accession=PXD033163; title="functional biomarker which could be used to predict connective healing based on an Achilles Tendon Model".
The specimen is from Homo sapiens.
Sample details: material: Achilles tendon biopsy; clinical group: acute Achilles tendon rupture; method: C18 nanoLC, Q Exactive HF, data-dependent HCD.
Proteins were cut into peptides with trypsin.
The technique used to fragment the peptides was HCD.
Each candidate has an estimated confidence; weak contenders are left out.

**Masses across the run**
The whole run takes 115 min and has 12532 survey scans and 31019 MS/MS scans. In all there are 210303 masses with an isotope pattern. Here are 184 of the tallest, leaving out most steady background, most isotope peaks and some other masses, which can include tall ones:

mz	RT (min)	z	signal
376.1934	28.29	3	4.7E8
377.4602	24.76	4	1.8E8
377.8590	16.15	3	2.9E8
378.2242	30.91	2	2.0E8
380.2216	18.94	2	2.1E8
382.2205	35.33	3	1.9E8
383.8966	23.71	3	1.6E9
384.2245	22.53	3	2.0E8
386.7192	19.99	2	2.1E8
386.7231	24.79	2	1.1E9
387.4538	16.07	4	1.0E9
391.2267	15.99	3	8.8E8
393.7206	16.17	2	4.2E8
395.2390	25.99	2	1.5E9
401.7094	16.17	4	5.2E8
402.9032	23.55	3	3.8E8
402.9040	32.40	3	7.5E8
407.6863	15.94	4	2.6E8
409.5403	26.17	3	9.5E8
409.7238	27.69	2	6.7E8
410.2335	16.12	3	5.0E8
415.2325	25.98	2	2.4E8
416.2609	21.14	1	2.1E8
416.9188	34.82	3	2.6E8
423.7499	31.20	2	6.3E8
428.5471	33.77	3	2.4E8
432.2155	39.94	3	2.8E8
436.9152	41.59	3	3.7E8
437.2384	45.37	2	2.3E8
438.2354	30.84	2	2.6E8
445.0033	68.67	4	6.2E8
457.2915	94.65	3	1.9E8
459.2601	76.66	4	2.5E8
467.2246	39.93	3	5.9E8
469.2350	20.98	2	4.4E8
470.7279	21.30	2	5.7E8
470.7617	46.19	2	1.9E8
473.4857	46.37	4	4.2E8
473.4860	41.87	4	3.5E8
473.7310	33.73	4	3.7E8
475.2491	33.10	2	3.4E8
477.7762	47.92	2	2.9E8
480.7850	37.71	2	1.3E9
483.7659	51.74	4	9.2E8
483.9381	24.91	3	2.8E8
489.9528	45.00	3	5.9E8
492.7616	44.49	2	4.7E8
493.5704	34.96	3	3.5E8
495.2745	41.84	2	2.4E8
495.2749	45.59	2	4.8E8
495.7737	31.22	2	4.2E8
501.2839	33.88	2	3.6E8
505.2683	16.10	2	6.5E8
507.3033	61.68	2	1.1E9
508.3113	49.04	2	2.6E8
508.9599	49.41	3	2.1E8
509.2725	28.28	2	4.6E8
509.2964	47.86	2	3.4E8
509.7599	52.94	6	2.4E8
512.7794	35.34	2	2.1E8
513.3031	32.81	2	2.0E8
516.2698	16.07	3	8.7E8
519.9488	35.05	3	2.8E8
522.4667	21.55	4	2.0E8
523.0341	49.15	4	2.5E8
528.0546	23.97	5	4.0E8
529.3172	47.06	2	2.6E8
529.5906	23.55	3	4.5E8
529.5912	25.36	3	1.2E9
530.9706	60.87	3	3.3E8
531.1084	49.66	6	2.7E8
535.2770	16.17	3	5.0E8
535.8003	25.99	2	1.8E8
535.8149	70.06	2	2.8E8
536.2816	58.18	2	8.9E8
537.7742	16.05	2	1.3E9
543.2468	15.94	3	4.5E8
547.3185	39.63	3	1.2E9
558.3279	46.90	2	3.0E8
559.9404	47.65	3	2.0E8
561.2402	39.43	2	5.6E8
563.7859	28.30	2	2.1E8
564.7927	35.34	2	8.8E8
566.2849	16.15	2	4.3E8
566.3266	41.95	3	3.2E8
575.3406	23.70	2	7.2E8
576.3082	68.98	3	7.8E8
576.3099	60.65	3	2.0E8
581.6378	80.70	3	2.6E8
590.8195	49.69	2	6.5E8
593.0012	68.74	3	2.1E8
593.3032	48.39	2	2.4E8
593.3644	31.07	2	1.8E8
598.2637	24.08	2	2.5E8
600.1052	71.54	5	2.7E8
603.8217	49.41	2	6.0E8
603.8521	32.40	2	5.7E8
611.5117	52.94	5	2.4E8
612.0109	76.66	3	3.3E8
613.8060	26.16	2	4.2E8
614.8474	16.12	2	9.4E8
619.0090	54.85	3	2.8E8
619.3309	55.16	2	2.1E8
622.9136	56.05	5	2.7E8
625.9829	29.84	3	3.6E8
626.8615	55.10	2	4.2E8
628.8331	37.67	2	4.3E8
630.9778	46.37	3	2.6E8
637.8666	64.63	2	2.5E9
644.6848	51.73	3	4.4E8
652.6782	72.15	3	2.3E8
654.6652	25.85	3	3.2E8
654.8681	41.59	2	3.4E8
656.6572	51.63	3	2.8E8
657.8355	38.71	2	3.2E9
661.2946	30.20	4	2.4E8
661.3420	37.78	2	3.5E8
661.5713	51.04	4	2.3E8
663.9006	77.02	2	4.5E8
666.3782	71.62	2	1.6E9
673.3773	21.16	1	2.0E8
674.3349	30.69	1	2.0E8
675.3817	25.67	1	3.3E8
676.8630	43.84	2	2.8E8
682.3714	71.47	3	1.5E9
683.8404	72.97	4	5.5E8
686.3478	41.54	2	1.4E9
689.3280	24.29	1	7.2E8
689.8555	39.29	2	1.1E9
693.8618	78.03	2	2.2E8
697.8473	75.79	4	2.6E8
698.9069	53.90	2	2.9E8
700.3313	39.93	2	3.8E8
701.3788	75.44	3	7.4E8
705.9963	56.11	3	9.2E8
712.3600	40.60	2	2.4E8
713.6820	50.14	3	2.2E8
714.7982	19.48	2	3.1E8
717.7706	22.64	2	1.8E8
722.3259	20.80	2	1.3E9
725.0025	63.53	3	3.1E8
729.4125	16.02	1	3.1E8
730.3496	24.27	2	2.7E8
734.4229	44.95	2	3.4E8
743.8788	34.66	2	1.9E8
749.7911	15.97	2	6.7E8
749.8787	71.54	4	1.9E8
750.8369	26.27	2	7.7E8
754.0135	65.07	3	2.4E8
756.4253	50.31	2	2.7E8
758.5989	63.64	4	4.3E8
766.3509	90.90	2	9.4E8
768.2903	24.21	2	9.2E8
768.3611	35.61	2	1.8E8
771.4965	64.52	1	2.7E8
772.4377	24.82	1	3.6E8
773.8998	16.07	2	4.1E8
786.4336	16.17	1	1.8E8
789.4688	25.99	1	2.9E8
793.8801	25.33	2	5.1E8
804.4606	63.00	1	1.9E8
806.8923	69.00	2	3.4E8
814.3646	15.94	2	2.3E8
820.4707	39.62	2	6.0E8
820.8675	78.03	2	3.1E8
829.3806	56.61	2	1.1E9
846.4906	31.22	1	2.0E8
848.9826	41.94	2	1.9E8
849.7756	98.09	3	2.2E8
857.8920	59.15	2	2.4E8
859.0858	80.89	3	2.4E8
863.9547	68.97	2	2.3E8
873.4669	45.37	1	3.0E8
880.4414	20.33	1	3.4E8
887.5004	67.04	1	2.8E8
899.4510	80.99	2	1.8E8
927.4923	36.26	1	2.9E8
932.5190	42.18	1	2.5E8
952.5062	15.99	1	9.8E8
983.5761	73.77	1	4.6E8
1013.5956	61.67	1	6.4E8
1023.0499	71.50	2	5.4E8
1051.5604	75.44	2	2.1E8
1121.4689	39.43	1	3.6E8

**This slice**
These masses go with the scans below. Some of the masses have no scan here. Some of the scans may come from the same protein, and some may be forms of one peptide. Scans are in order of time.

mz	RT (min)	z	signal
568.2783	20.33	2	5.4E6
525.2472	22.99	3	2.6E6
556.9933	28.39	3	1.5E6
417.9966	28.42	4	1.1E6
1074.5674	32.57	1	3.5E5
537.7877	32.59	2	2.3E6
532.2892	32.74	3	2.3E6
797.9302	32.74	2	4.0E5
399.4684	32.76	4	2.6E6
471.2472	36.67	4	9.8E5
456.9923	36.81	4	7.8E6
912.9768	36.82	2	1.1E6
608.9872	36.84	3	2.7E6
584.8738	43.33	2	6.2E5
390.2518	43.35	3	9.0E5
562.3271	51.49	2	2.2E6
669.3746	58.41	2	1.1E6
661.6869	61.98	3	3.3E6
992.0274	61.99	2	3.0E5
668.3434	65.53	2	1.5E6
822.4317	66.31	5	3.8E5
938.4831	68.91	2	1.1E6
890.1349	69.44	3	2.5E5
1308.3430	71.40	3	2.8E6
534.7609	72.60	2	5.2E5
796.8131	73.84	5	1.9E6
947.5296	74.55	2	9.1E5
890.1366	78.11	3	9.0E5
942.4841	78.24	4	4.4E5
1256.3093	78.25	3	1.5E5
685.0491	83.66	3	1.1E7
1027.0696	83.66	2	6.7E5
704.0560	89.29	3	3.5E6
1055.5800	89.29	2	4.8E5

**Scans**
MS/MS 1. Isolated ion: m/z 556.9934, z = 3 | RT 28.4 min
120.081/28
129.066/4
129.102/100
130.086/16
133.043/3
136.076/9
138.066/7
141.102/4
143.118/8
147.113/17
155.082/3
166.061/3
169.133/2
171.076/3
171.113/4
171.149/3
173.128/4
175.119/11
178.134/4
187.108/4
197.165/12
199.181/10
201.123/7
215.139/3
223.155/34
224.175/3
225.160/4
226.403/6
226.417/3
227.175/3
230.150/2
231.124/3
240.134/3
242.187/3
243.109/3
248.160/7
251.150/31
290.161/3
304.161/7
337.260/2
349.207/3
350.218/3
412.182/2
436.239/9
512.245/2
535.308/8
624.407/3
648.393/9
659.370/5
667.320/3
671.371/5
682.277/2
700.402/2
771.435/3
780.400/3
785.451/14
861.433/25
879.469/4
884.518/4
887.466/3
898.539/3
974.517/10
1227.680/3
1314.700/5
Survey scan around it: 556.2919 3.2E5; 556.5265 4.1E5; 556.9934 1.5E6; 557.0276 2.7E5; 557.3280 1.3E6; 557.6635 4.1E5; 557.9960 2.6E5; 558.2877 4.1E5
Labelled peaks: [(147.113, "y1"), (248.160, "y2"), (349.207, "y3"), (436.239, "y4"), (535.308, "y5"), (648.393, "y6"), (785.451, "y7"), (898.539, "y8"), (1227.680, "y12"), (1314.700, "y13"), (242.187, "b2"), (771.435, "b8"), (884.518, "b9"), (129.102, "y1-H2O"), (130.086, "y1-NH3"), (230.150, "y2-H2O"), (224.175, "b2-H2O"), (225.160, "b2-NH3"), (337.260, "b3-H2O"), (169.133, "b3-H2O(2+)"), (350.218, "int. HLV")]
Best candidate: KLLSGGNTLHLVSTTK (confidence 0.99)

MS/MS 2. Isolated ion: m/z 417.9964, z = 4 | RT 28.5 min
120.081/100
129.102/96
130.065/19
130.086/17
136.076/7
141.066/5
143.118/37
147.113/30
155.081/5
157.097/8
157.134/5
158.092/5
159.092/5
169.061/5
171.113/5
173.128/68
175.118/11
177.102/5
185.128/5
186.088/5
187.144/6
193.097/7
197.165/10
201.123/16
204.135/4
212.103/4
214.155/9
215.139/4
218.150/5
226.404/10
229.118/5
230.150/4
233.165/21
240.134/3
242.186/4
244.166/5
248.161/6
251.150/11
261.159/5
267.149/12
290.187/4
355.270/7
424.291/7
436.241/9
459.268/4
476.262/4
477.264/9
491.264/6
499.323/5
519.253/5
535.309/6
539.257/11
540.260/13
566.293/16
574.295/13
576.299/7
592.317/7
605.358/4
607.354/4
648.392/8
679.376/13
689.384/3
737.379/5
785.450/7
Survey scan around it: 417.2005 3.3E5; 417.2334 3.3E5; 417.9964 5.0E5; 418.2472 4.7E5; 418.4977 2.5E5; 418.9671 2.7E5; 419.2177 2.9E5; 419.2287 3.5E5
Same neutral mass as scan 1, at another charge and at about the same time. Shared peaks include that scan's b2, y1, y2, y4, y5, y6 and y7.
Labelled peaks: [(147.113, "y1"), (248.161, "y2"), (436.241, "y4"), (535.309, "y5"), (648.392, "y6"), (785.450, "y7"), (242.186, "b2"), (355.270, "b3"), (499.323, "b5"), (129.102, "y1-H2O"), (130.086, "y1-NH3"), (230.150, "y2-H2O"), (424.291, "b4-H2O")]
Best candidate: KLLSGGNTLHLVSTTK (confidence 0.90)

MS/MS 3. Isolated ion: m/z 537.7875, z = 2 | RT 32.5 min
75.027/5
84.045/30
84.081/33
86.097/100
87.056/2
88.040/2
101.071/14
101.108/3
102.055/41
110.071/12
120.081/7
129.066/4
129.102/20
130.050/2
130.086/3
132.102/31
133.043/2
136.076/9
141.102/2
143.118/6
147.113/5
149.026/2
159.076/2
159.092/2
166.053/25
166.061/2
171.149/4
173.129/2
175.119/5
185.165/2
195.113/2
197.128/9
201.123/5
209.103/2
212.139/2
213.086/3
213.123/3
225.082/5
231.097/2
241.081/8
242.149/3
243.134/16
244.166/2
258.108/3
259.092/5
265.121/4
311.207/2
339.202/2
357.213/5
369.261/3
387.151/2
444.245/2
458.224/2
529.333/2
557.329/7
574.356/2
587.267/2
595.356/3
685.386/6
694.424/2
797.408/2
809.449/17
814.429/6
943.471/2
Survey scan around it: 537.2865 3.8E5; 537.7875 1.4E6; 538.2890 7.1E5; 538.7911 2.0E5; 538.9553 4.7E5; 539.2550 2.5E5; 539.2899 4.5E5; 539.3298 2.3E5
Labelled peaks: [(132.102, "y1"), (357.213, "b3"), (444.245, "b4"), (557.329, "b5"), (685.386, "b6"), (814.429, "b7"), (943.471, "b8"), (243.134, "y2-H2O"), (339.202, "b3-H2O"), (797.408, "b7-NH3"), (101.108, "a1"), (529.333, "a5"), (387.151, "int. QEE"), (458.224, "int. ESLQ"), (84.045, "imm E-H2O"), (84.081, "imm K-NH3"), (86.097, "imm L/I"), (101.071, "imm Q"), (102.055, "imm E")]
Best candidate: KVESLQEEI (confidence 0.99)

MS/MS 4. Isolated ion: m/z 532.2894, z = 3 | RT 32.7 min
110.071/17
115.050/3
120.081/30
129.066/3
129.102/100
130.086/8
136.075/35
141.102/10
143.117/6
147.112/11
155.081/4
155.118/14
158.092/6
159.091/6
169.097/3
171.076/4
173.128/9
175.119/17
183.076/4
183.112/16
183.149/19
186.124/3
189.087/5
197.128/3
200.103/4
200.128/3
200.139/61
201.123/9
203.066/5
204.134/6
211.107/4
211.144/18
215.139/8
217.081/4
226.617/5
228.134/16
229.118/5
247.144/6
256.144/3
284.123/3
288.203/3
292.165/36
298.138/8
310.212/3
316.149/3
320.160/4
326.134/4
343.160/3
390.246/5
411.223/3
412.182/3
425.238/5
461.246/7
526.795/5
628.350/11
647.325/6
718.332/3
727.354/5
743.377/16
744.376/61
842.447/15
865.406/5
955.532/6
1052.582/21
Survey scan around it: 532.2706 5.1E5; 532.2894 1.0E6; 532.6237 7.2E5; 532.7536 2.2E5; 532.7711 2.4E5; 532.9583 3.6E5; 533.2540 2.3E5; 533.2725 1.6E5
Labelled peaks: [(175.119, "y1"), (390.246, "y3"), (628.350, "y5"), (743.377, "y6"), (842.447, "y7"), (955.532, "y8"), (1052.582, "y9"), (526.795, "y9(2+)"), (228.134, "b2"), (343.160, "b3"), (158.092, "y1-NH3"), (211.107, "b2-NH3"), (326.134, "b3-NH3"), (412.182, "b4-H2O"), (200.139, "a2"), (298.138, "int. LDS-H2O"), (310.212, "int. PLV"), (316.149, "int. LDS"), (425.238, "int. PLVD"), (110.071, "imm H")]
Best candidate: NLDSLPLVDTHSKR (confidence 0.99)

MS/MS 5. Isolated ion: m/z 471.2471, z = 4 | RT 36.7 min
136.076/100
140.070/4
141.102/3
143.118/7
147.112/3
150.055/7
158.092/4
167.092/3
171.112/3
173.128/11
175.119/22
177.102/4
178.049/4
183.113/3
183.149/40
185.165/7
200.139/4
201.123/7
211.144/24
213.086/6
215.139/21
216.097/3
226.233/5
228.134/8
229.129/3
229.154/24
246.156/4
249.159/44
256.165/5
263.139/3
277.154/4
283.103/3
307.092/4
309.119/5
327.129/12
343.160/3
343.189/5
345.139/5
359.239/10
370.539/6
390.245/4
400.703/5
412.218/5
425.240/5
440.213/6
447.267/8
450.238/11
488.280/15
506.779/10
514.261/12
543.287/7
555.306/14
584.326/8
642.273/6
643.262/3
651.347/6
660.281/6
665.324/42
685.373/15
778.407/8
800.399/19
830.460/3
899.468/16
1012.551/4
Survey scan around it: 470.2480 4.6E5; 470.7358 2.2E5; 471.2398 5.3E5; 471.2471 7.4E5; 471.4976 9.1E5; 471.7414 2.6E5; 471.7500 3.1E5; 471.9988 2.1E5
Labelled peaks: [(175.119, "y1"), (390.245, "y3"), (584.326, "y4"), (685.373, "y5"), (343.189, "y5(2+)"), (229.129, "y5(3+)"), (800.399, "y6"), (400.703, "y6(2+)"), (899.468, "y7"), (450.238, "y7(2+)"), (1012.551, "y8"), (506.779, "y8(2+)"), (555.306, "y9(2+)"), (370.539, "y9(3+)"), (345.139, "b3"), (660.281, "b6"), (158.092, "y1-NH3"), (213.086, "b2-H2O"), (327.129, "b3-H2O"), (440.213, "b4-H2O"), (642.273, "b6-H2O"), (643.262, "b6-NH3"), (343.160, "int. NLD"), (425.240, "int. PLVD")]
Best candidate: ETNLDSLPLVDTH(+57.02)SKR (confidence 0.50); alternatively ETNLDSLPLVDTHSK(+57.02)R (confidence 0.20); alternatively another sequence or form (confidence 0.30)

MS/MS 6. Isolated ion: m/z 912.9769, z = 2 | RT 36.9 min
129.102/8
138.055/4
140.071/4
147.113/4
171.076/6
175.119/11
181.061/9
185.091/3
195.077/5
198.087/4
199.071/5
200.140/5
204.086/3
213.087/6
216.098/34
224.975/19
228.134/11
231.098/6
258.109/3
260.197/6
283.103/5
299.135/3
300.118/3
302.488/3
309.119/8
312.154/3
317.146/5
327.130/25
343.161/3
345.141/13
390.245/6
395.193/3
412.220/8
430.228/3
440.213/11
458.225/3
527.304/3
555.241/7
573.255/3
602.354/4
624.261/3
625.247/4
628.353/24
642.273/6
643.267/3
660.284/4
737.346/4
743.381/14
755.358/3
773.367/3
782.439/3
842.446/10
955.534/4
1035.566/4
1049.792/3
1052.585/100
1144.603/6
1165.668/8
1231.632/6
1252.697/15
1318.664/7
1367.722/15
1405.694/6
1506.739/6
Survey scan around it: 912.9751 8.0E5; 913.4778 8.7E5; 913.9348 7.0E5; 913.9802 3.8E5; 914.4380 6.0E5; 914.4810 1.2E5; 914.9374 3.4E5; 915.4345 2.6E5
Relative to scan 4, the neutral mass is about 230.09 Da heavier. Shared peaks include scan 4's y1, y3, y5, y6, y7, y8 and y9. Moved by the same mass: that scan's b2 to 458.225 (b4 here), b3 to 573.255 (b5 here).
Labelled peaks: [(175.119, "y1"), (390.245, "y3"), (527.304, "y4"), (628.353, "y5"), (743.381, "y6"), (842.446, "y7"), (955.534, "y8"), (1052.585, "y9"), (1165.668, "y10"), (1252.697, "y11"), (1367.722, "y12"), (231.098, "b2"), (345.141, "b3"), (458.225, "b4"), (573.255, "b5"), (660.284, "b6"), (773.367, "b7"), (1035.566, "y9-NH3"), (213.087, "b2-H2O"), (327.130, "b3-H2O"), (440.213, "b4-H2O"), (555.241, "b5-H2O"), (642.273, "b6-H2O"), (755.358, "b7-H2O"), (317.146, "a3"), (430.228, "a4"), (198.087, "int. TN-H2O"), (200.140, "int. NL-CO"), (216.098, "int. TN"), (228.134, "int. NL"), (343.161, "int. NLD")]
Best candidate: ETNLDSLPLVDTHSKR (confidence 0.99)

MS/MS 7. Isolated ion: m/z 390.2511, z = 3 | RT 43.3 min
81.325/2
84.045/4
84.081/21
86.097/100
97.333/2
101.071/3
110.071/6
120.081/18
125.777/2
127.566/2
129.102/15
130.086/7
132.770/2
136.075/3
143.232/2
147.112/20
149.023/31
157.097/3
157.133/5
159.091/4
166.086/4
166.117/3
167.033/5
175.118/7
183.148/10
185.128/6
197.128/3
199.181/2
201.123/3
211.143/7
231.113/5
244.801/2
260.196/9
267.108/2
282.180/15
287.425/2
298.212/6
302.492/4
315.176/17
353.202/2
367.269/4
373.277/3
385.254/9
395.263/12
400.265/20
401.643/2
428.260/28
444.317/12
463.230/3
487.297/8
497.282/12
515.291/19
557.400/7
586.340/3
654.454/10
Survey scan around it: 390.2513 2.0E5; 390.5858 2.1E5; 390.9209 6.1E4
Labelled peaks: [(147.112, "y1"), (260.196, "y2"), (373.277, "y3"), (444.317, "y4"), (557.400, "y5"), (654.454, "y6"), (315.176, "b3"), (428.260, "b4"), (515.291, "b5"), (129.102, "y1-H2O"), (130.086, "y1-NH3"), (497.282, "b5-H2O"), (400.265, "a4"), (487.297, "a5"), (157.133, "int. LA-CO"), (183.148, "int. PL-CO"), (185.128, "int. LA"), (201.123, "int. IS"), (211.143, "int. PL"), (282.180, "int. PLA"), (298.212, "int. LAL"), (395.263, "int. PLAL"), (84.081, "imm K-NH3"), (86.097, "imm L/I")]
Best candidate: RTGISPLALIK (confidence 0.99)

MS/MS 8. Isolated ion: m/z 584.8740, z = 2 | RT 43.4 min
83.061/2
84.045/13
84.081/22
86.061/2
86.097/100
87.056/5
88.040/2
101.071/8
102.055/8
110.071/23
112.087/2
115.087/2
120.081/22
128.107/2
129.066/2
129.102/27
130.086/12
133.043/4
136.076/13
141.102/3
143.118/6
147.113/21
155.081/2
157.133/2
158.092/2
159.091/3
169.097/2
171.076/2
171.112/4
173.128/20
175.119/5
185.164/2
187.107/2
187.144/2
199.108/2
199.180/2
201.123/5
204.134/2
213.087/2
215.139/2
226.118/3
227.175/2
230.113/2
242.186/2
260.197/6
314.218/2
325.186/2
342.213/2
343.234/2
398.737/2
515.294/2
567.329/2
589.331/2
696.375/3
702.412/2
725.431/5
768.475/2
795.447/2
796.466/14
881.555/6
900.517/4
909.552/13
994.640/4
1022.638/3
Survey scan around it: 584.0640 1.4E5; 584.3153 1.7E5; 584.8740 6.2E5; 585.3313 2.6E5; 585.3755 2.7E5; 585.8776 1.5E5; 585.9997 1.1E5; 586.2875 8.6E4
The same neutral mass as scan 7, at another charge and at about the same time. Recurring here: that scan's b5, y1 and y2.
Labelled peaks: [(147.113, "y1"), (260.197, "y2"), (515.294, "b5"), (725.431, "b7"), (796.466, "b8"), (398.737, "b8(2+)"), (909.552, "b9"), (1022.638, "b10"), (129.102, "y1-H2O"), (130.086, "y1-NH3"), (242.186, "y2-H2O"), (768.475, "a8"), (881.555, "a9"), (994.640, "a10"), (143.118, "int. GI-CO"), (171.112, "int. GI"), (173.128, "int. IS-CO"), (199.180, "int. LI-CO"), (201.123, "int. IS"), (227.175, "int. LI"), (84.081, "imm K-NH3"), (86.097, "imm L/I"), (112.087, "imm R-NH3")]
Best candidate: RTGISPLALIK (confidence 0.99)

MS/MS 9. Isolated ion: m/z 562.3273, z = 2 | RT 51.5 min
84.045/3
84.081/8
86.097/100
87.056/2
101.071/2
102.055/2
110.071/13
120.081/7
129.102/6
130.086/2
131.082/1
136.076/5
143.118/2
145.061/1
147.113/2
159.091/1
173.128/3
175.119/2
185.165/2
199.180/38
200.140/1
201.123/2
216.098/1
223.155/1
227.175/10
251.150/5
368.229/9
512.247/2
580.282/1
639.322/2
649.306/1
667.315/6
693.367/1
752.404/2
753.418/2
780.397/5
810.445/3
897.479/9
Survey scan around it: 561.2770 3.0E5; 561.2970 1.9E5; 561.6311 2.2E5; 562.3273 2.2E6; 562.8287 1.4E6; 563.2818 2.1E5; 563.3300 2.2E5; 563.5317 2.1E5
Labelled peaks: [(368.229, "y3"), (753.418, "y7"), (810.445, "y8"), (897.479, "y9"), (227.175, "b2"), (199.180, "a2"), (145.061, "int. SG"), (173.128, "int. LS-CO"), (201.123, "int. LS"), (216.098, "int. NT"), (223.155, "int. LH-CO"), (251.150, "int. LH"), (86.097, "imm L/I"), (87.056, "imm N"), (110.071, "imm H")]
Best candidate: LLSGGNTLHLV (confidence 0.60); alternatively another sequence or form (confidence 0.40)

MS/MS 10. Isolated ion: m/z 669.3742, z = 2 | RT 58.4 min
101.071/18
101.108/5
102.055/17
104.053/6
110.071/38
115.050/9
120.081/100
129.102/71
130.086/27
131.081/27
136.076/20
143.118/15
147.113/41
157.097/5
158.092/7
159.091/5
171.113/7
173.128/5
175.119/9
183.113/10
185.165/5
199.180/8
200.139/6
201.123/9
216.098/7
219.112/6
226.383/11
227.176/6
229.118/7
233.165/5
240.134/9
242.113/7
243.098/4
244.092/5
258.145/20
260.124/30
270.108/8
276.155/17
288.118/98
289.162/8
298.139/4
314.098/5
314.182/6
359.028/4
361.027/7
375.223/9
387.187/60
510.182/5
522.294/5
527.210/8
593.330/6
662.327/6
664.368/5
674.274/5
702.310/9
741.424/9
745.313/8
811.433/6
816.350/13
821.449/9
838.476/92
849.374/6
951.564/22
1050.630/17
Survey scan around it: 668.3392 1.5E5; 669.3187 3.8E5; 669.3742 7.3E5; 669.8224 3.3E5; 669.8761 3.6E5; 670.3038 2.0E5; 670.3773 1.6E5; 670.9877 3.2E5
Labelled peaks: [(175.119, "y1"), (289.162, "y2"), (741.424, "y6"), (838.476, "y7"), (951.564, "y8"), (1050.630, "y9"), (288.118, "b2"), (387.187, "b3"), (158.092, "y1-NH3"), (821.449, "y7-NH3"), (270.108, "b2-H2O"), (260.124, "a2"), (664.368, "int. PPLIEN"), (102.055, "imm E")]
Best candidate: TE(+57.02)VIPPLIENR (confidence 0.45); alternatively (+57.02)-TEVIPPLIENR (confidence 0.25); alternatively another sequence or form (confidence 0.30)

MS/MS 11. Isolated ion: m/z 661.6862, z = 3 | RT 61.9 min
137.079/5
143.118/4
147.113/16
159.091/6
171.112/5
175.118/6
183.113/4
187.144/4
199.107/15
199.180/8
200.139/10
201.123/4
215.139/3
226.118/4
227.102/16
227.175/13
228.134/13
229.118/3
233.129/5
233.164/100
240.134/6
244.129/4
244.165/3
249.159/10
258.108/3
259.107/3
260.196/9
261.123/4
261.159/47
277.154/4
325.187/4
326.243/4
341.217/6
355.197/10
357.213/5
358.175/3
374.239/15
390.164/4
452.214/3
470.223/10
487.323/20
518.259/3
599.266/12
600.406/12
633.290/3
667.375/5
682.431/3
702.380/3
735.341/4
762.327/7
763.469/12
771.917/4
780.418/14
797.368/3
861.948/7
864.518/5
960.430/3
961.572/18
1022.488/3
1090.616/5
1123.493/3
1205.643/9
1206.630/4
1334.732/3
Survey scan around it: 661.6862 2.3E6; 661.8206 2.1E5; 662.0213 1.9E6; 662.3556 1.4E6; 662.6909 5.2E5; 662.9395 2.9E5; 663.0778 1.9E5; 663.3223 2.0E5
Labelled peaks: [(147.113, "y1"), (260.196, "y2"), (374.239, "y3"), (487.323, "y4"), (244.165, "y4(2+)"), (600.406, "y5"), (763.469, "y6"), (864.518, "y7"), (961.572, "y8"), (1090.616, "y9"), (1205.643, "y10"), (667.375, "y11(2+)"), (780.418, "y13(2+)"), (861.948, "y14(2+)"), (261.159, "b2"), (1022.488, "b8"), (357.213, "y3-NH3"), (233.164, "a2"), (171.112, "int. PT-CO"), (199.107, "int. PT"), (199.180, "int. IL-CO"), (200.139, "int. LN-CO"), (227.102, "int. PE"), (227.175, "int. IL"), (228.134, "int. LN"), (233.129, "int. YP-CO"), (244.129, "int. KD"), (249.159, "int. LY-CO"), (261.123, "int. YP"), (277.154, "int. LY"), (341.217, "int. ILN"), (355.197, "int. PEK"), (390.164, "int. YPE"), (470.223, "int. PEKD"), (518.259, "int. YPEK"), (599.266, "int. PEKDE"), (702.380, "int. PTYILN")]
Best candidate: FLYPEKDEPTYILNIK (confidence 0.99)

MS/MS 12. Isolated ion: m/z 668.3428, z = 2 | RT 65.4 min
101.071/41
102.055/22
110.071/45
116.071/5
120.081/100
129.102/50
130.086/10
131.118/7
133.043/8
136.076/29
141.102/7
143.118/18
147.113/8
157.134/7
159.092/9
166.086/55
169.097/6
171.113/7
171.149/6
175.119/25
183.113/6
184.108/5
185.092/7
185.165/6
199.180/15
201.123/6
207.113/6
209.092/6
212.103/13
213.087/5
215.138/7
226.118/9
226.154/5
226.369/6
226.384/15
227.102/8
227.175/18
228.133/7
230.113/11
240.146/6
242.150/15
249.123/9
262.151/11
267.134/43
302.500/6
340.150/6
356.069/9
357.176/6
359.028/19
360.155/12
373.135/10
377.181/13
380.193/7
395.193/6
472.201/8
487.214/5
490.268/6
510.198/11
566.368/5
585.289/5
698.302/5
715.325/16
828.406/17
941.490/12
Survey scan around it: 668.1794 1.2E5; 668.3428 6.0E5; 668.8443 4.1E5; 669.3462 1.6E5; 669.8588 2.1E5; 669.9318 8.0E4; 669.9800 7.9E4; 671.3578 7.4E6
Labelled peaks: [(166.086, "y1"), (267.134, "y2"), (395.193, "y3"), (487.214, "b4"), (715.325, "b6"), (828.406, "b7"), (941.490, "b8"), (249.123, "y2-H2O"), (377.181, "y3-H2O"), (490.268, "y4-H2O"), (226.118, "b2-H2O"), (227.102, "b2-NH3"), (698.302, "b6-NH3"), (357.176, "int. QEV"), (373.135, "int. DQE"), (472.201, "int. DQEV"), (101.071, "imm Q"), (102.055, "imm E"), (120.081, "imm F")]
Best candidate: DKDQEVLLQTF (confidence 0.99)

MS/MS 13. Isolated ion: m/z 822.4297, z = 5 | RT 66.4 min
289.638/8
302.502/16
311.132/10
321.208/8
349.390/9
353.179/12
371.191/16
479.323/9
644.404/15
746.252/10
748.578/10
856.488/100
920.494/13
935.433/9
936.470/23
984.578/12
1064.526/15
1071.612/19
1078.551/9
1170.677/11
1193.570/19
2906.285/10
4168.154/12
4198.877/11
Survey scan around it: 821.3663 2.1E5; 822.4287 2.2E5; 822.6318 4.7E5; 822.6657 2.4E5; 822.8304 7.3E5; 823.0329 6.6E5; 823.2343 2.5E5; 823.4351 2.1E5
Labelled peaks: [(644.404, "y6"), (856.488, "y8"), (984.578, "y9"), (1071.612, "y10"), (1170.677, "y11"), (920.494, "y17(2+)"), (936.470, "b7"), (1064.526, "b8"), (1193.570, "b9"), (353.179, "int. EIQ-H2O"), (371.191, "int. EIQ")]
Best candidate: (+57.02)-KLHEEEIQELQAQIQEQHVQIDVDVSKPDLTAALR (confidence 0.30); alternatively another sequence or form (confidence 0.70)

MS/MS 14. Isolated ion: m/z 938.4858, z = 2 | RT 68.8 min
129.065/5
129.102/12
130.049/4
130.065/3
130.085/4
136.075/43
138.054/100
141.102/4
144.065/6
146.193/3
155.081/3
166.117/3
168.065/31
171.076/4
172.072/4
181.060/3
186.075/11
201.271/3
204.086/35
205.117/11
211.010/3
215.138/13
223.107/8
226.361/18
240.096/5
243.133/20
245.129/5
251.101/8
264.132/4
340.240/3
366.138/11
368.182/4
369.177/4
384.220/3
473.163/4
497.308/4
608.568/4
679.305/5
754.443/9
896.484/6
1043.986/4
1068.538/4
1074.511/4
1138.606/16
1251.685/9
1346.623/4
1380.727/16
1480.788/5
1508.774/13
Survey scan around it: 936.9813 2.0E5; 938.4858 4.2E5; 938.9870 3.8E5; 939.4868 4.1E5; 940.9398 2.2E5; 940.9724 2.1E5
Labelled peaks: [(205.117, "y2"), (368.182, "y3"), (243.133, "b2"), (754.443, "b6"), (1138.606, "b10"), (1251.685, "b11"), (1380.727, "b12"), (1508.774, "b13"), (215.138, "a2"), (1480.788, "a13"), (136.075, "imm Y")]
Best candidate: LELELRPTGEIEQYSV (confidence 0.90)

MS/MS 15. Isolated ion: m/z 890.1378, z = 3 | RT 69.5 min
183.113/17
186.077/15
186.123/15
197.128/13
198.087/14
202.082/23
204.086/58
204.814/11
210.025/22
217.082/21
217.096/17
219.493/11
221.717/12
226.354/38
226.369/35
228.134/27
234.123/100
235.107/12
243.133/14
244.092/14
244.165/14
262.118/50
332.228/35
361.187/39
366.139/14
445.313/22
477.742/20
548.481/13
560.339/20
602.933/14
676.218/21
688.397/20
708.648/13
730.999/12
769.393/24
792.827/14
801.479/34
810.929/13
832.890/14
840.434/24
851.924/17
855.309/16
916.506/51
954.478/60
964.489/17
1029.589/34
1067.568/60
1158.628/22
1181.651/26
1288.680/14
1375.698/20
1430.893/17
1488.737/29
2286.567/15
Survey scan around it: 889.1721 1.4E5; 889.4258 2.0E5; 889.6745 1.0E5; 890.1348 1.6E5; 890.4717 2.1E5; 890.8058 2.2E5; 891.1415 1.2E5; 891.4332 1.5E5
Labelled peaks: [(332.228, "y2"), (445.313, "y3"), (560.339, "y4"), (688.397, "y5"), (801.479, "y6"), (916.506, "y7"), (1029.589, "y8"), (1158.628, "y9"), (1488.737, "y12"), (262.118, "b2"), (361.187, "b3"), (769.393, "b7"), (840.434, "b8"), (954.478, "b9"), (477.742, "b9(2+)"), (1067.568, "b10"), (234.123, "a2"), (202.082, "int. NS"), (217.082, "int. SE"), (228.134, "int. NI"), (243.133, "int. EL"), (244.092, "int. QD")]
Best candidate: NFVASHIANILNSEELDIQDLK(+57.02)K (confidence 0.60); alternatively NFVASHIANILNSEELDIQDLKK(+57.02) (confidence 0.15); alternatively another sequence or form (confidence 0.25)

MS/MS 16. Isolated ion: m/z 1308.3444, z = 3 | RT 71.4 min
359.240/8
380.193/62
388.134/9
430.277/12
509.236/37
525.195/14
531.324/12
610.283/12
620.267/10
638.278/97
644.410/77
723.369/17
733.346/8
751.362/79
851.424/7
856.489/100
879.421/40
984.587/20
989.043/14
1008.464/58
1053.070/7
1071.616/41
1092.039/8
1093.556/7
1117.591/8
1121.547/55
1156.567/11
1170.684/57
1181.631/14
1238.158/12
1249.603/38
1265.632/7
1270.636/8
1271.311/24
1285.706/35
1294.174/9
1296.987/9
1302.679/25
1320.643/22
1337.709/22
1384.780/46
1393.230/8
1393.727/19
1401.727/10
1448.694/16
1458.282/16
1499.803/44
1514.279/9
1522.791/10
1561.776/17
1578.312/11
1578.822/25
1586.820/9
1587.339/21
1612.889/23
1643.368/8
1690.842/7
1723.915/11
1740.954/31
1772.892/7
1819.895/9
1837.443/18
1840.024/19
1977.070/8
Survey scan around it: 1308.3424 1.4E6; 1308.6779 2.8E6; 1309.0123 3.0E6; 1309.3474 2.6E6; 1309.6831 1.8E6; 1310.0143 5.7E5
Labelled peaks: [(359.240, "y3"), (430.277, "y4"), (531.324, "y5"), (644.410, "y6"), (856.489, "y8"), (984.587, "y9"), (1071.616, "y10"), (1170.684, "y11"), (1285.706, "y12"), (1384.780, "y13"), (1499.803, "y14"), (1612.889, "y15"), (1740.954, "y16"), (1840.024, "y17"), (1977.070, "y18"), (989.043, "y18(2+)"), (1053.070, "y19(2+)"), (1117.591, "y20(2+)"), (1181.631, "y21(2+)"), (1238.158, "y22(2+)"), (1337.709, "y24(2+)"), (1458.282, "y26(2+)"), (1522.791, "y27(2+)"), (1586.820, "y28(2+)"), (1643.368, "y29(2+)"), (380.193, "b3"), (509.236, "b4"), (638.278, "b5"), (751.362, "b6"), (879.421, "b7"), (1008.464, "b8"), (1121.547, "b9"), (1249.603, "b10"), (1320.643, "b11"), (1448.694, "b12"), (1561.776, "b13"), (1092.039, "b18(2+)"), (1723.915, "y16-NH3"), (1393.230, "y25-NH3(2+)"), (1514.279, "y27-NH3(2+)"), (1578.312, "y28-NH3(2+)"), (620.267, "b5-H2O"), (733.346, "b6-H2O"), (610.283, "a5"), (723.369, "a6"), (851.424, "a7"), (1093.556, "a9"), (1302.679, "precursor-NH3(3+)"), (388.134, "int. EEE"), (525.195, "int. HEEE"), (1393.727, "y25-NH3(2+) iso1"), (1578.822, "y28-NH3(2+) iso1")]
Best candidate: LHEEEIQELQAQIQEQHVQIDVDVSKPDLTAALR (confidence 0.99)

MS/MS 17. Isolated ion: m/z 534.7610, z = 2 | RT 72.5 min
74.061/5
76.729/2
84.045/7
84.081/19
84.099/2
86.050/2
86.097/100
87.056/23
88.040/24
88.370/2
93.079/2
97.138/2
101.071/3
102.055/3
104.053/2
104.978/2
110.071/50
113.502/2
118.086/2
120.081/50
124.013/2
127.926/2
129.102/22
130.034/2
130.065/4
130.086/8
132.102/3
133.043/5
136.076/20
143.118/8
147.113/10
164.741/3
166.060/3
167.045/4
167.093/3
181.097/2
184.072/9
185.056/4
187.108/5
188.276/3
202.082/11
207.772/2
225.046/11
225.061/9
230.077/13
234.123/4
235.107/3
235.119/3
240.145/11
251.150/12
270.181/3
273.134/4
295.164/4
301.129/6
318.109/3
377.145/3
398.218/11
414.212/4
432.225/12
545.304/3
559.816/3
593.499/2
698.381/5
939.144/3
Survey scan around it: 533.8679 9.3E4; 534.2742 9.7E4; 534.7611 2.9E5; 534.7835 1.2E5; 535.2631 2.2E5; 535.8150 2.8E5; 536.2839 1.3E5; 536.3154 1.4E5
Labelled peaks: [(132.102, "y1"), (295.164, "y2"), (432.225, "y3"), (545.304, "y4"), (230.077, "b2"), (377.145, "b3"), (414.212, "y3-H2O"), (87.056, "a1"), (202.082, "a2"), (251.150, "int. LH"), (273.134, "int. HY-CO"), (301.129, "int. HY"), (398.218, "int. FLH"), (86.097, "imm L/I"), (88.040, "imm D"), (110.071, "imm H"), (120.081, "imm F"), (136.076, "imm Y")]
Best candidate: NDFFLHYI (confidence 0.75); alternatively another sequence or form (confidence 0.25)

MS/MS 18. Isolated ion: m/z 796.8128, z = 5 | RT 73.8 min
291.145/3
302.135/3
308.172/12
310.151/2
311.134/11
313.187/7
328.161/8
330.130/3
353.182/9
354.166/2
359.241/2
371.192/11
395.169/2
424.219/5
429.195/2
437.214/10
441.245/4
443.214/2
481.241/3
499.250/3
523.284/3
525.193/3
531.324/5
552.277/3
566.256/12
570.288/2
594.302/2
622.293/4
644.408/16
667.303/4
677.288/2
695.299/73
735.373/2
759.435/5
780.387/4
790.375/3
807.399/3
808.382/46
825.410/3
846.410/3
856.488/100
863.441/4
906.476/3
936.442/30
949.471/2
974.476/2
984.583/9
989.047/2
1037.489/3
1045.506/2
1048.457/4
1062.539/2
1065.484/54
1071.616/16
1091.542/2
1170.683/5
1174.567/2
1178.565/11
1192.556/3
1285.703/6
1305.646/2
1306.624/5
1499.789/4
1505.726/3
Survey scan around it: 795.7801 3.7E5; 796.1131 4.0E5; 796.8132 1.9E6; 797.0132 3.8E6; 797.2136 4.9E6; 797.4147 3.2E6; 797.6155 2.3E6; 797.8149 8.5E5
Compared with scan 16, the neutral mass is about 57.02 Da heavier. The peaks in common include that scan's y5, y6, y8, y9, y10, y11, y12 and y18(2+). Shifted by that mass: that scan's b3 to 437.214, b4 to 566.256, b5 to 695.299, b6 to 808.382, b7 to 936.442.
Labelled peaks: [(359.241, "y3"), (531.324, "y5"), (644.408, "y6"), (759.435, "y7"), (856.488, "y8"), (984.583, "y9"), (1071.616, "y10"), (1170.683, "y11"), (1285.703, "y12"), (989.047, "y18(2+)"), (308.172, "b2"), (437.214, "b3"), (566.256, "b4"), (695.299, "b5"), (808.382, "b6"), (936.442, "b7"), (1065.484, "b8"), (1178.565, "b9"), (1306.624, "b10"), (1505.726, "b12"), (677.288, "b5-H2O"), (790.375, "b6-H2O"), (1048.457, "b8-NH3"), (667.303, "a5"), (780.387, "a6"), (1037.489, "a8"), (302.135, "int. DVS"), (313.187, "int. LQA"), (328.161, "int. QAQ"), (330.130, "int. DVD"), (353.182, "int. EIQ-H2O"), (371.192, "int. EIQ"), (395.169, "int. EQH"), (429.195, "int. DVDV"), (441.245, "int. LQAQ"), (443.214, "int. IDVD"), (499.250, "int. QELQ"), (525.193, "int. HEEE")]
Best candidate: (+57.02)-LHEEEIQELQAQIQEQHVQIDVDVSKPDLTAALR (confidence 0.75); alternatively another sequence or form (confidence 0.25)

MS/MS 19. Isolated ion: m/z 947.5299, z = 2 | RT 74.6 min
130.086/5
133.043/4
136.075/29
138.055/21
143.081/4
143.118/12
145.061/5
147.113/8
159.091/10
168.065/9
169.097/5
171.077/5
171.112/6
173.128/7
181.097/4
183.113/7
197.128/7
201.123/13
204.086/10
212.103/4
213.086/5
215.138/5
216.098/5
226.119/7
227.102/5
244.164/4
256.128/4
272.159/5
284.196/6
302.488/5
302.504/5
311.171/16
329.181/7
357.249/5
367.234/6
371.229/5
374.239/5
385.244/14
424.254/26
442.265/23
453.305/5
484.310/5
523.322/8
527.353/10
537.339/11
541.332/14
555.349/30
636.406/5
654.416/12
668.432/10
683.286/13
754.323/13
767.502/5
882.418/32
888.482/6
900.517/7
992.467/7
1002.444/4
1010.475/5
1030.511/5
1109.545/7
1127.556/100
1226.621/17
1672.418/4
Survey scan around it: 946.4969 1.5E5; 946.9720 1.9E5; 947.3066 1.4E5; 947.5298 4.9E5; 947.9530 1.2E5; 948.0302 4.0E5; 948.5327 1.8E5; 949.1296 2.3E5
Labelled peaks: [(374.239, "y3"), (1030.511, "y9"), (1127.556, "y10"), (1226.621, "y11"), (171.112, "b2"), (284.196, "b3"), (371.229, "b4"), (442.265, "b5"), (555.349, "b6"), (668.432, "b7"), (767.502, "b8"), (1109.545, "y10-H2O"), (424.254, "b5-H2O"), (537.339, "b6-H2O"), (143.118, "a2"), (527.353, "a6"), (272.159, "int. ISA"), (311.171, "int. EAK-H2O"), (329.181, "int. EAK"), (385.244, "int. IISA"), (683.286, "int. PPETEE")]
Best candidate: GIISALLVPPETEEAKQV (confidence 0.99)

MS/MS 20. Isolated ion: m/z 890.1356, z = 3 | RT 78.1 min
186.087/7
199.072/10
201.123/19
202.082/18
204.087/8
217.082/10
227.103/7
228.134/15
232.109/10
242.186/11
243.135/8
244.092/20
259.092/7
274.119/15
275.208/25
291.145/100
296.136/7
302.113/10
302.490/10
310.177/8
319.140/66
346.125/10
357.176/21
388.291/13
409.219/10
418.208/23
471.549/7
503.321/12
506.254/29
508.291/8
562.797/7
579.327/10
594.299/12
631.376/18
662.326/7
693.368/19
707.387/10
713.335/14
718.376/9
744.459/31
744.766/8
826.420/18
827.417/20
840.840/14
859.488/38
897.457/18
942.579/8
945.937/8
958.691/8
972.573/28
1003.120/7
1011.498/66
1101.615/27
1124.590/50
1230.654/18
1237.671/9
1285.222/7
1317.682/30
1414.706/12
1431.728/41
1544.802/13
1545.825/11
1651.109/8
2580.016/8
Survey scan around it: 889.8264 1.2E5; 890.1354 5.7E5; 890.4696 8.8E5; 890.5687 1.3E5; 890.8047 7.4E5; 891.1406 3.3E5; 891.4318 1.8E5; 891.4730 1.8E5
Labelled peaks: [(275.208, "y2"), (388.291, "y3"), (503.321, "y4"), (631.376, "y5"), (744.459, "y6"), (859.488, "y7"), (972.573, "y8"), (1101.615, "y9"), (1230.654, "y10"), (1317.682, "y11"), (1431.728, "y12"), (1544.802, "y13"), (319.140, "b2"), (418.208, "b3"), (713.335, "b6"), (826.420, "b7"), (897.457, "b8"), (1011.498, "b9"), (506.254, "b9(2+)"), (1124.590, "b10"), (562.797, "b10(2+)"), (1237.671, "b11"), (1414.706, "y12-NH3"), (302.113, "b2-NH3"), (291.145, "a2"), (186.087, "int. AN"), (199.072, "int. SE-H2O"), (202.082, "int. NS"), (217.082, "int. SE"), (228.134, "int. NI"), (242.186, "int. LK"), (243.135, "int. EL"), (244.092, "int. QD"), (259.092, "int. EE"), (296.136, "int. ASH"), (346.125, "int. SEE"), (357.176, "int. DIQ"), (409.219, "int. ASHI")]
Best candidate: (+57.02)-NFVASHIANILNSEELDIQDLKK (confidence 0.70); alternatively another sequence or form (confidence 0.30)

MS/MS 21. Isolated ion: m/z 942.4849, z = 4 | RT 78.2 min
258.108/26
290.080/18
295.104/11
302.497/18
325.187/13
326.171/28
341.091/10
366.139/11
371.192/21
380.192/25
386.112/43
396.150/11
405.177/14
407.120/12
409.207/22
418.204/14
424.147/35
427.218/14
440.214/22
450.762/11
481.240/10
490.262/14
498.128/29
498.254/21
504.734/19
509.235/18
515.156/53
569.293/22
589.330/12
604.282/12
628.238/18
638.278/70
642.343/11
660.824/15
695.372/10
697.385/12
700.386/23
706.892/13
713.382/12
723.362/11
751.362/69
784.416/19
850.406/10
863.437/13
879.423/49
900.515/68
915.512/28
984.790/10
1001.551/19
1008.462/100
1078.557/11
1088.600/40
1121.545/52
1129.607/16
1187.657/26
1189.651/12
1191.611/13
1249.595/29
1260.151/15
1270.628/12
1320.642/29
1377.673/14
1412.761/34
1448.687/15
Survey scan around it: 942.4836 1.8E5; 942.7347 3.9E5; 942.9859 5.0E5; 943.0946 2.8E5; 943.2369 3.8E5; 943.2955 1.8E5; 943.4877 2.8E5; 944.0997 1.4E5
Against scan 16, the neutral mass is about 156.10 Da lighter. Recurring here: that scan's b5, b6, b7, b8, b9, b10, b11 and b12. Shifted by that mass: scan 16's y8 to 700.386 (y7 here), y10 to 915.512 (y9 here), y12 to 1129.607 (y11 here).
Labelled peaks: [(700.386, "y7"), (915.512, "y9"), (1129.607, "y11"), (380.192, "b3"), (509.235, "b4"), (638.278, "b5"), (751.362, "b6"), (879.423, "b7"), (440.214, "b7(2+)"), (1008.462, "b8"), (504.734, "b8(2+)"), (1121.545, "b9"), (1249.595, "b10"), (1320.642, "b11"), (660.824, "b11(2+)"), (1448.687, "b12"), (784.416, "y15-NH3(2+)"), (481.240, "a4"), (723.362, "a6"), (258.108, "int. QE"), (326.171, "int. PDL"), (371.192, "int. EIQ"), (396.150, "int. HEE"), (427.218, "int. PDLT"), (498.254, "int. PDLTA"), (569.293, "int. PDLTAA")]
Best candidate: LHEEEIQELQAQIQEQHVQIDVDVSKPDLTAAL (confidence 0.90)

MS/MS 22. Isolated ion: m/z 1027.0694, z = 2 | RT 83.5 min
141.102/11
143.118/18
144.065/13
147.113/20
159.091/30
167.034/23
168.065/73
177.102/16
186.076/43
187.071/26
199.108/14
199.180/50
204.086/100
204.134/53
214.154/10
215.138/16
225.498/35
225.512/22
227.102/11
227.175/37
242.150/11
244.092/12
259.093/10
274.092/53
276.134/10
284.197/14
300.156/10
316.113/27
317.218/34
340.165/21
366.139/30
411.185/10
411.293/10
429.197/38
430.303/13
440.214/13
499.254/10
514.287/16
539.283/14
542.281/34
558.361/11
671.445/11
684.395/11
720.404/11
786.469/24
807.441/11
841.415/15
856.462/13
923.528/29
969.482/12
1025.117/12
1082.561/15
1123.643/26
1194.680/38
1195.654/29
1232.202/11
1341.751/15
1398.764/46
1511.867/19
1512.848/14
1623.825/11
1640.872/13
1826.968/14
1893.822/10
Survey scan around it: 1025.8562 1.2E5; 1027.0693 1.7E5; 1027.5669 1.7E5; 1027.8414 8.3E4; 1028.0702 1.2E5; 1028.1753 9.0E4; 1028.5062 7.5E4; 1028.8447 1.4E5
Labelled peaks: [(147.113, "y1"), (204.134, "y2"), (317.218, "y3"), (430.303, "y4"), (558.361, "y5"), (671.445, "y6"), (786.469, "y7"), (923.528, "y8"), (1123.643, "y10"), (1194.680, "y11"), (1341.751, "y12"), (1398.764, "y13"), (1511.867, "y14"), (1826.968, "y17"), (227.175, "b2"), (284.197, "b3"), (542.281, "b5"), (1623.825, "b15"), (199.180, "a2"), (514.287, "a5"), (276.134, "int. GFA"), (300.156, "int. LGE"), (316.113, "int. GEE"), (429.197, "int. LGEE")]
Best candidate: ILGEELGFASLHDLQLLGK (confidence 0.99)

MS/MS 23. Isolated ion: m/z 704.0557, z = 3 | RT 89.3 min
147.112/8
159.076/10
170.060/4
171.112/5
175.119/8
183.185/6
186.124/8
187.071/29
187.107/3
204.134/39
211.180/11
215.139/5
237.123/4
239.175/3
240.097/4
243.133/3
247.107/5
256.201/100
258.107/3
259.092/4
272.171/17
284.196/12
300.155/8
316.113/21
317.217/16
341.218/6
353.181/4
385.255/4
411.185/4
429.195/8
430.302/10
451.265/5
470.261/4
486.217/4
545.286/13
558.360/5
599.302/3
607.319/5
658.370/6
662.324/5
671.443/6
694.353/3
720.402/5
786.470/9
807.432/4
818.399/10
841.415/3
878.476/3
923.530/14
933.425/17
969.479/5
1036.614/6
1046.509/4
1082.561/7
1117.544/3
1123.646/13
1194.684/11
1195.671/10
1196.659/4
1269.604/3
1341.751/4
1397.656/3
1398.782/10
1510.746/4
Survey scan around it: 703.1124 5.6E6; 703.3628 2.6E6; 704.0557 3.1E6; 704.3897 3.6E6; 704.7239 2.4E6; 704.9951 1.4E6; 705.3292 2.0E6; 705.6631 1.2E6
Relative to scan 22, this peptide measures about 57.02 Da heavier. Shared peaks include that scan's y5, y6, y7, y8, y10, y11, y12 and y13. Moved by the same mass: scan 22's b2 to 284.196, b3 to 341.218, b5 to 599.302.
Labelled peaks: [(147.112, "y1"), (204.134, "y2"), (317.217, "y3"), (430.302, "y4"), (558.360, "y5"), (671.443, "y6"), (786.470, "y7"), (923.530, "y8"), (1036.614, "y9"), (1123.646, "y10"), (1194.684, "y11"), (1341.751, "y12"), (1398.782, "y13"), (171.112, "b1"), (284.196, "b2"), (341.218, "b3"), (470.261, "b4"), (599.302, "b5"), (186.124, "y2-H2O"), (187.107, "y2-NH3"), (256.201, "a2"), (159.076, "int. AS"), (187.071, "int. GE"), (215.139, "int. EL-CO"), (243.133, "int. EL"), (259.092, "int. EE"), (300.155, "int. LGE"), (316.113, "int. GEE"), (429.195, "int. LGEE")]
Best candidate: (+57.02)-ILGEELGFASLHDLQLLGK (confidence 0.90)

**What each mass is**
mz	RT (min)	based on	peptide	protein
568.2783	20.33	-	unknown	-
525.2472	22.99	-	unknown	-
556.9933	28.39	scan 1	KLLSGGNTLHLVSTTK	APOB
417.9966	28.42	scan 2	KLLSGGNTLHLVSTTK	APOB
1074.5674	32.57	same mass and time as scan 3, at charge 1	KVESLQEEI	VIM
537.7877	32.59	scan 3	KVESLQEEI	VIM
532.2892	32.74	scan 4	NLDSLPLVDTHSKR	VIM
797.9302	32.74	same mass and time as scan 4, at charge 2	NLDSLPLVDTHSKR	VIM
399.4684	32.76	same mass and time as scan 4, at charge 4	NLDSLPLVDTHSKR	VIM
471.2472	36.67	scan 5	ETNLDSLPLVDTH(+57.02)SKR (uncertain)	VIM, if the peptide is right
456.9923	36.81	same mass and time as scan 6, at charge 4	ETNLDSLPLVDTHSKR	VIM
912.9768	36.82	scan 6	ETNLDSLPLVDTHSKR	VIM
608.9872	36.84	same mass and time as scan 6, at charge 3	ETNLDSLPLVDTHSKR	VIM
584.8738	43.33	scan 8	RTGISPLALIK	APOB
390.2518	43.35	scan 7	RTGISPLALIK	APOB
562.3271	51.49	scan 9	LLSGGNTLHLV (uncertain)	APOB, if the peptide is right
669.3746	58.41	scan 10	TE(+57.02)VIPPLIENR (only a guess)	APOB, if the peptide is right
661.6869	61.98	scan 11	FLYPEKDEPTYILNIK	APOB
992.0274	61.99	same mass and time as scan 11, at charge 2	FLYPEKDEPTYILNIK	APOB
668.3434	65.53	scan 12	DKDQEVLLQTF	APOB
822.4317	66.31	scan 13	(+57.02)-KLHEEEIQELQAQIQEQHVQIDVDVSKPDLTAALR (only a guess)	VIM, if the peptide is right
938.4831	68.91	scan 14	LELELRPTGEIEQYSV	APOB
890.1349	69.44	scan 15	NFVASHIANILNSEELDIQDLK(+57.02)K (uncertain)	APOB, if the peptide is right
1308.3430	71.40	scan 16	LHEEEIQELQAQIQEQHVQIDVDVSKPDLTAALR	VIM
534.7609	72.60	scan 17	NDFFLHYI (uncertain)	APOB, if the peptide is right
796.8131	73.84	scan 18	(+57.02)-LHEEEIQELQAQIQEQHVQIDVDVSKPDLTAALR (uncertain)	VIM, if the peptide is right
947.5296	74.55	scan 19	GIISALLVPPETEEAKQV	APOB
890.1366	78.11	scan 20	(+57.02)-NFVASHIANILNSEELDIQDLKK (uncertain)	APOB, if the peptide is right
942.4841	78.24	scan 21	LHEEEIQELQAQIQEQHVQIDVDVSKPDLTAAL	VIM
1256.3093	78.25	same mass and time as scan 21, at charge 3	LHEEEIQELQAQIQEQHVQIDVDVSKPDLTAAL	VIM
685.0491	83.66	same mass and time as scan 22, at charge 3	ILGEELGFASLHDLQLLGK	APOB
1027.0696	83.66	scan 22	ILGEELGFASLHDLQLLGK	APOB
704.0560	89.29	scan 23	(+57.02)-ILGEELGFASLHDLQLLGK	APOB
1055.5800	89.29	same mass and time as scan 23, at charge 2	(+57.02)-ILGEELGFASLHDLQLLGK	APOB

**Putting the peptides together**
- Scans 1, 2, 7, 8, 11, 12, 14, 19, 22 and 23: 7 peptides of Apolipoprotein B-100 (APOB, P04114). These scans cover residues 142-157, 159-176, 219-229, 538-548, 779-797, 934-949 and 1001-1016 of its 4563 residues. Scans 9, 10, 15, 17 and 20 may belong here too.
- Scans 3, 4, 6, 16 and 21: 5 peptides of Vimentin (VIM, P08670). These scans cover residues 223-231, 237-270 and 425-440 of its 466 residues. Scans 5, 13 and 18 may belong here too.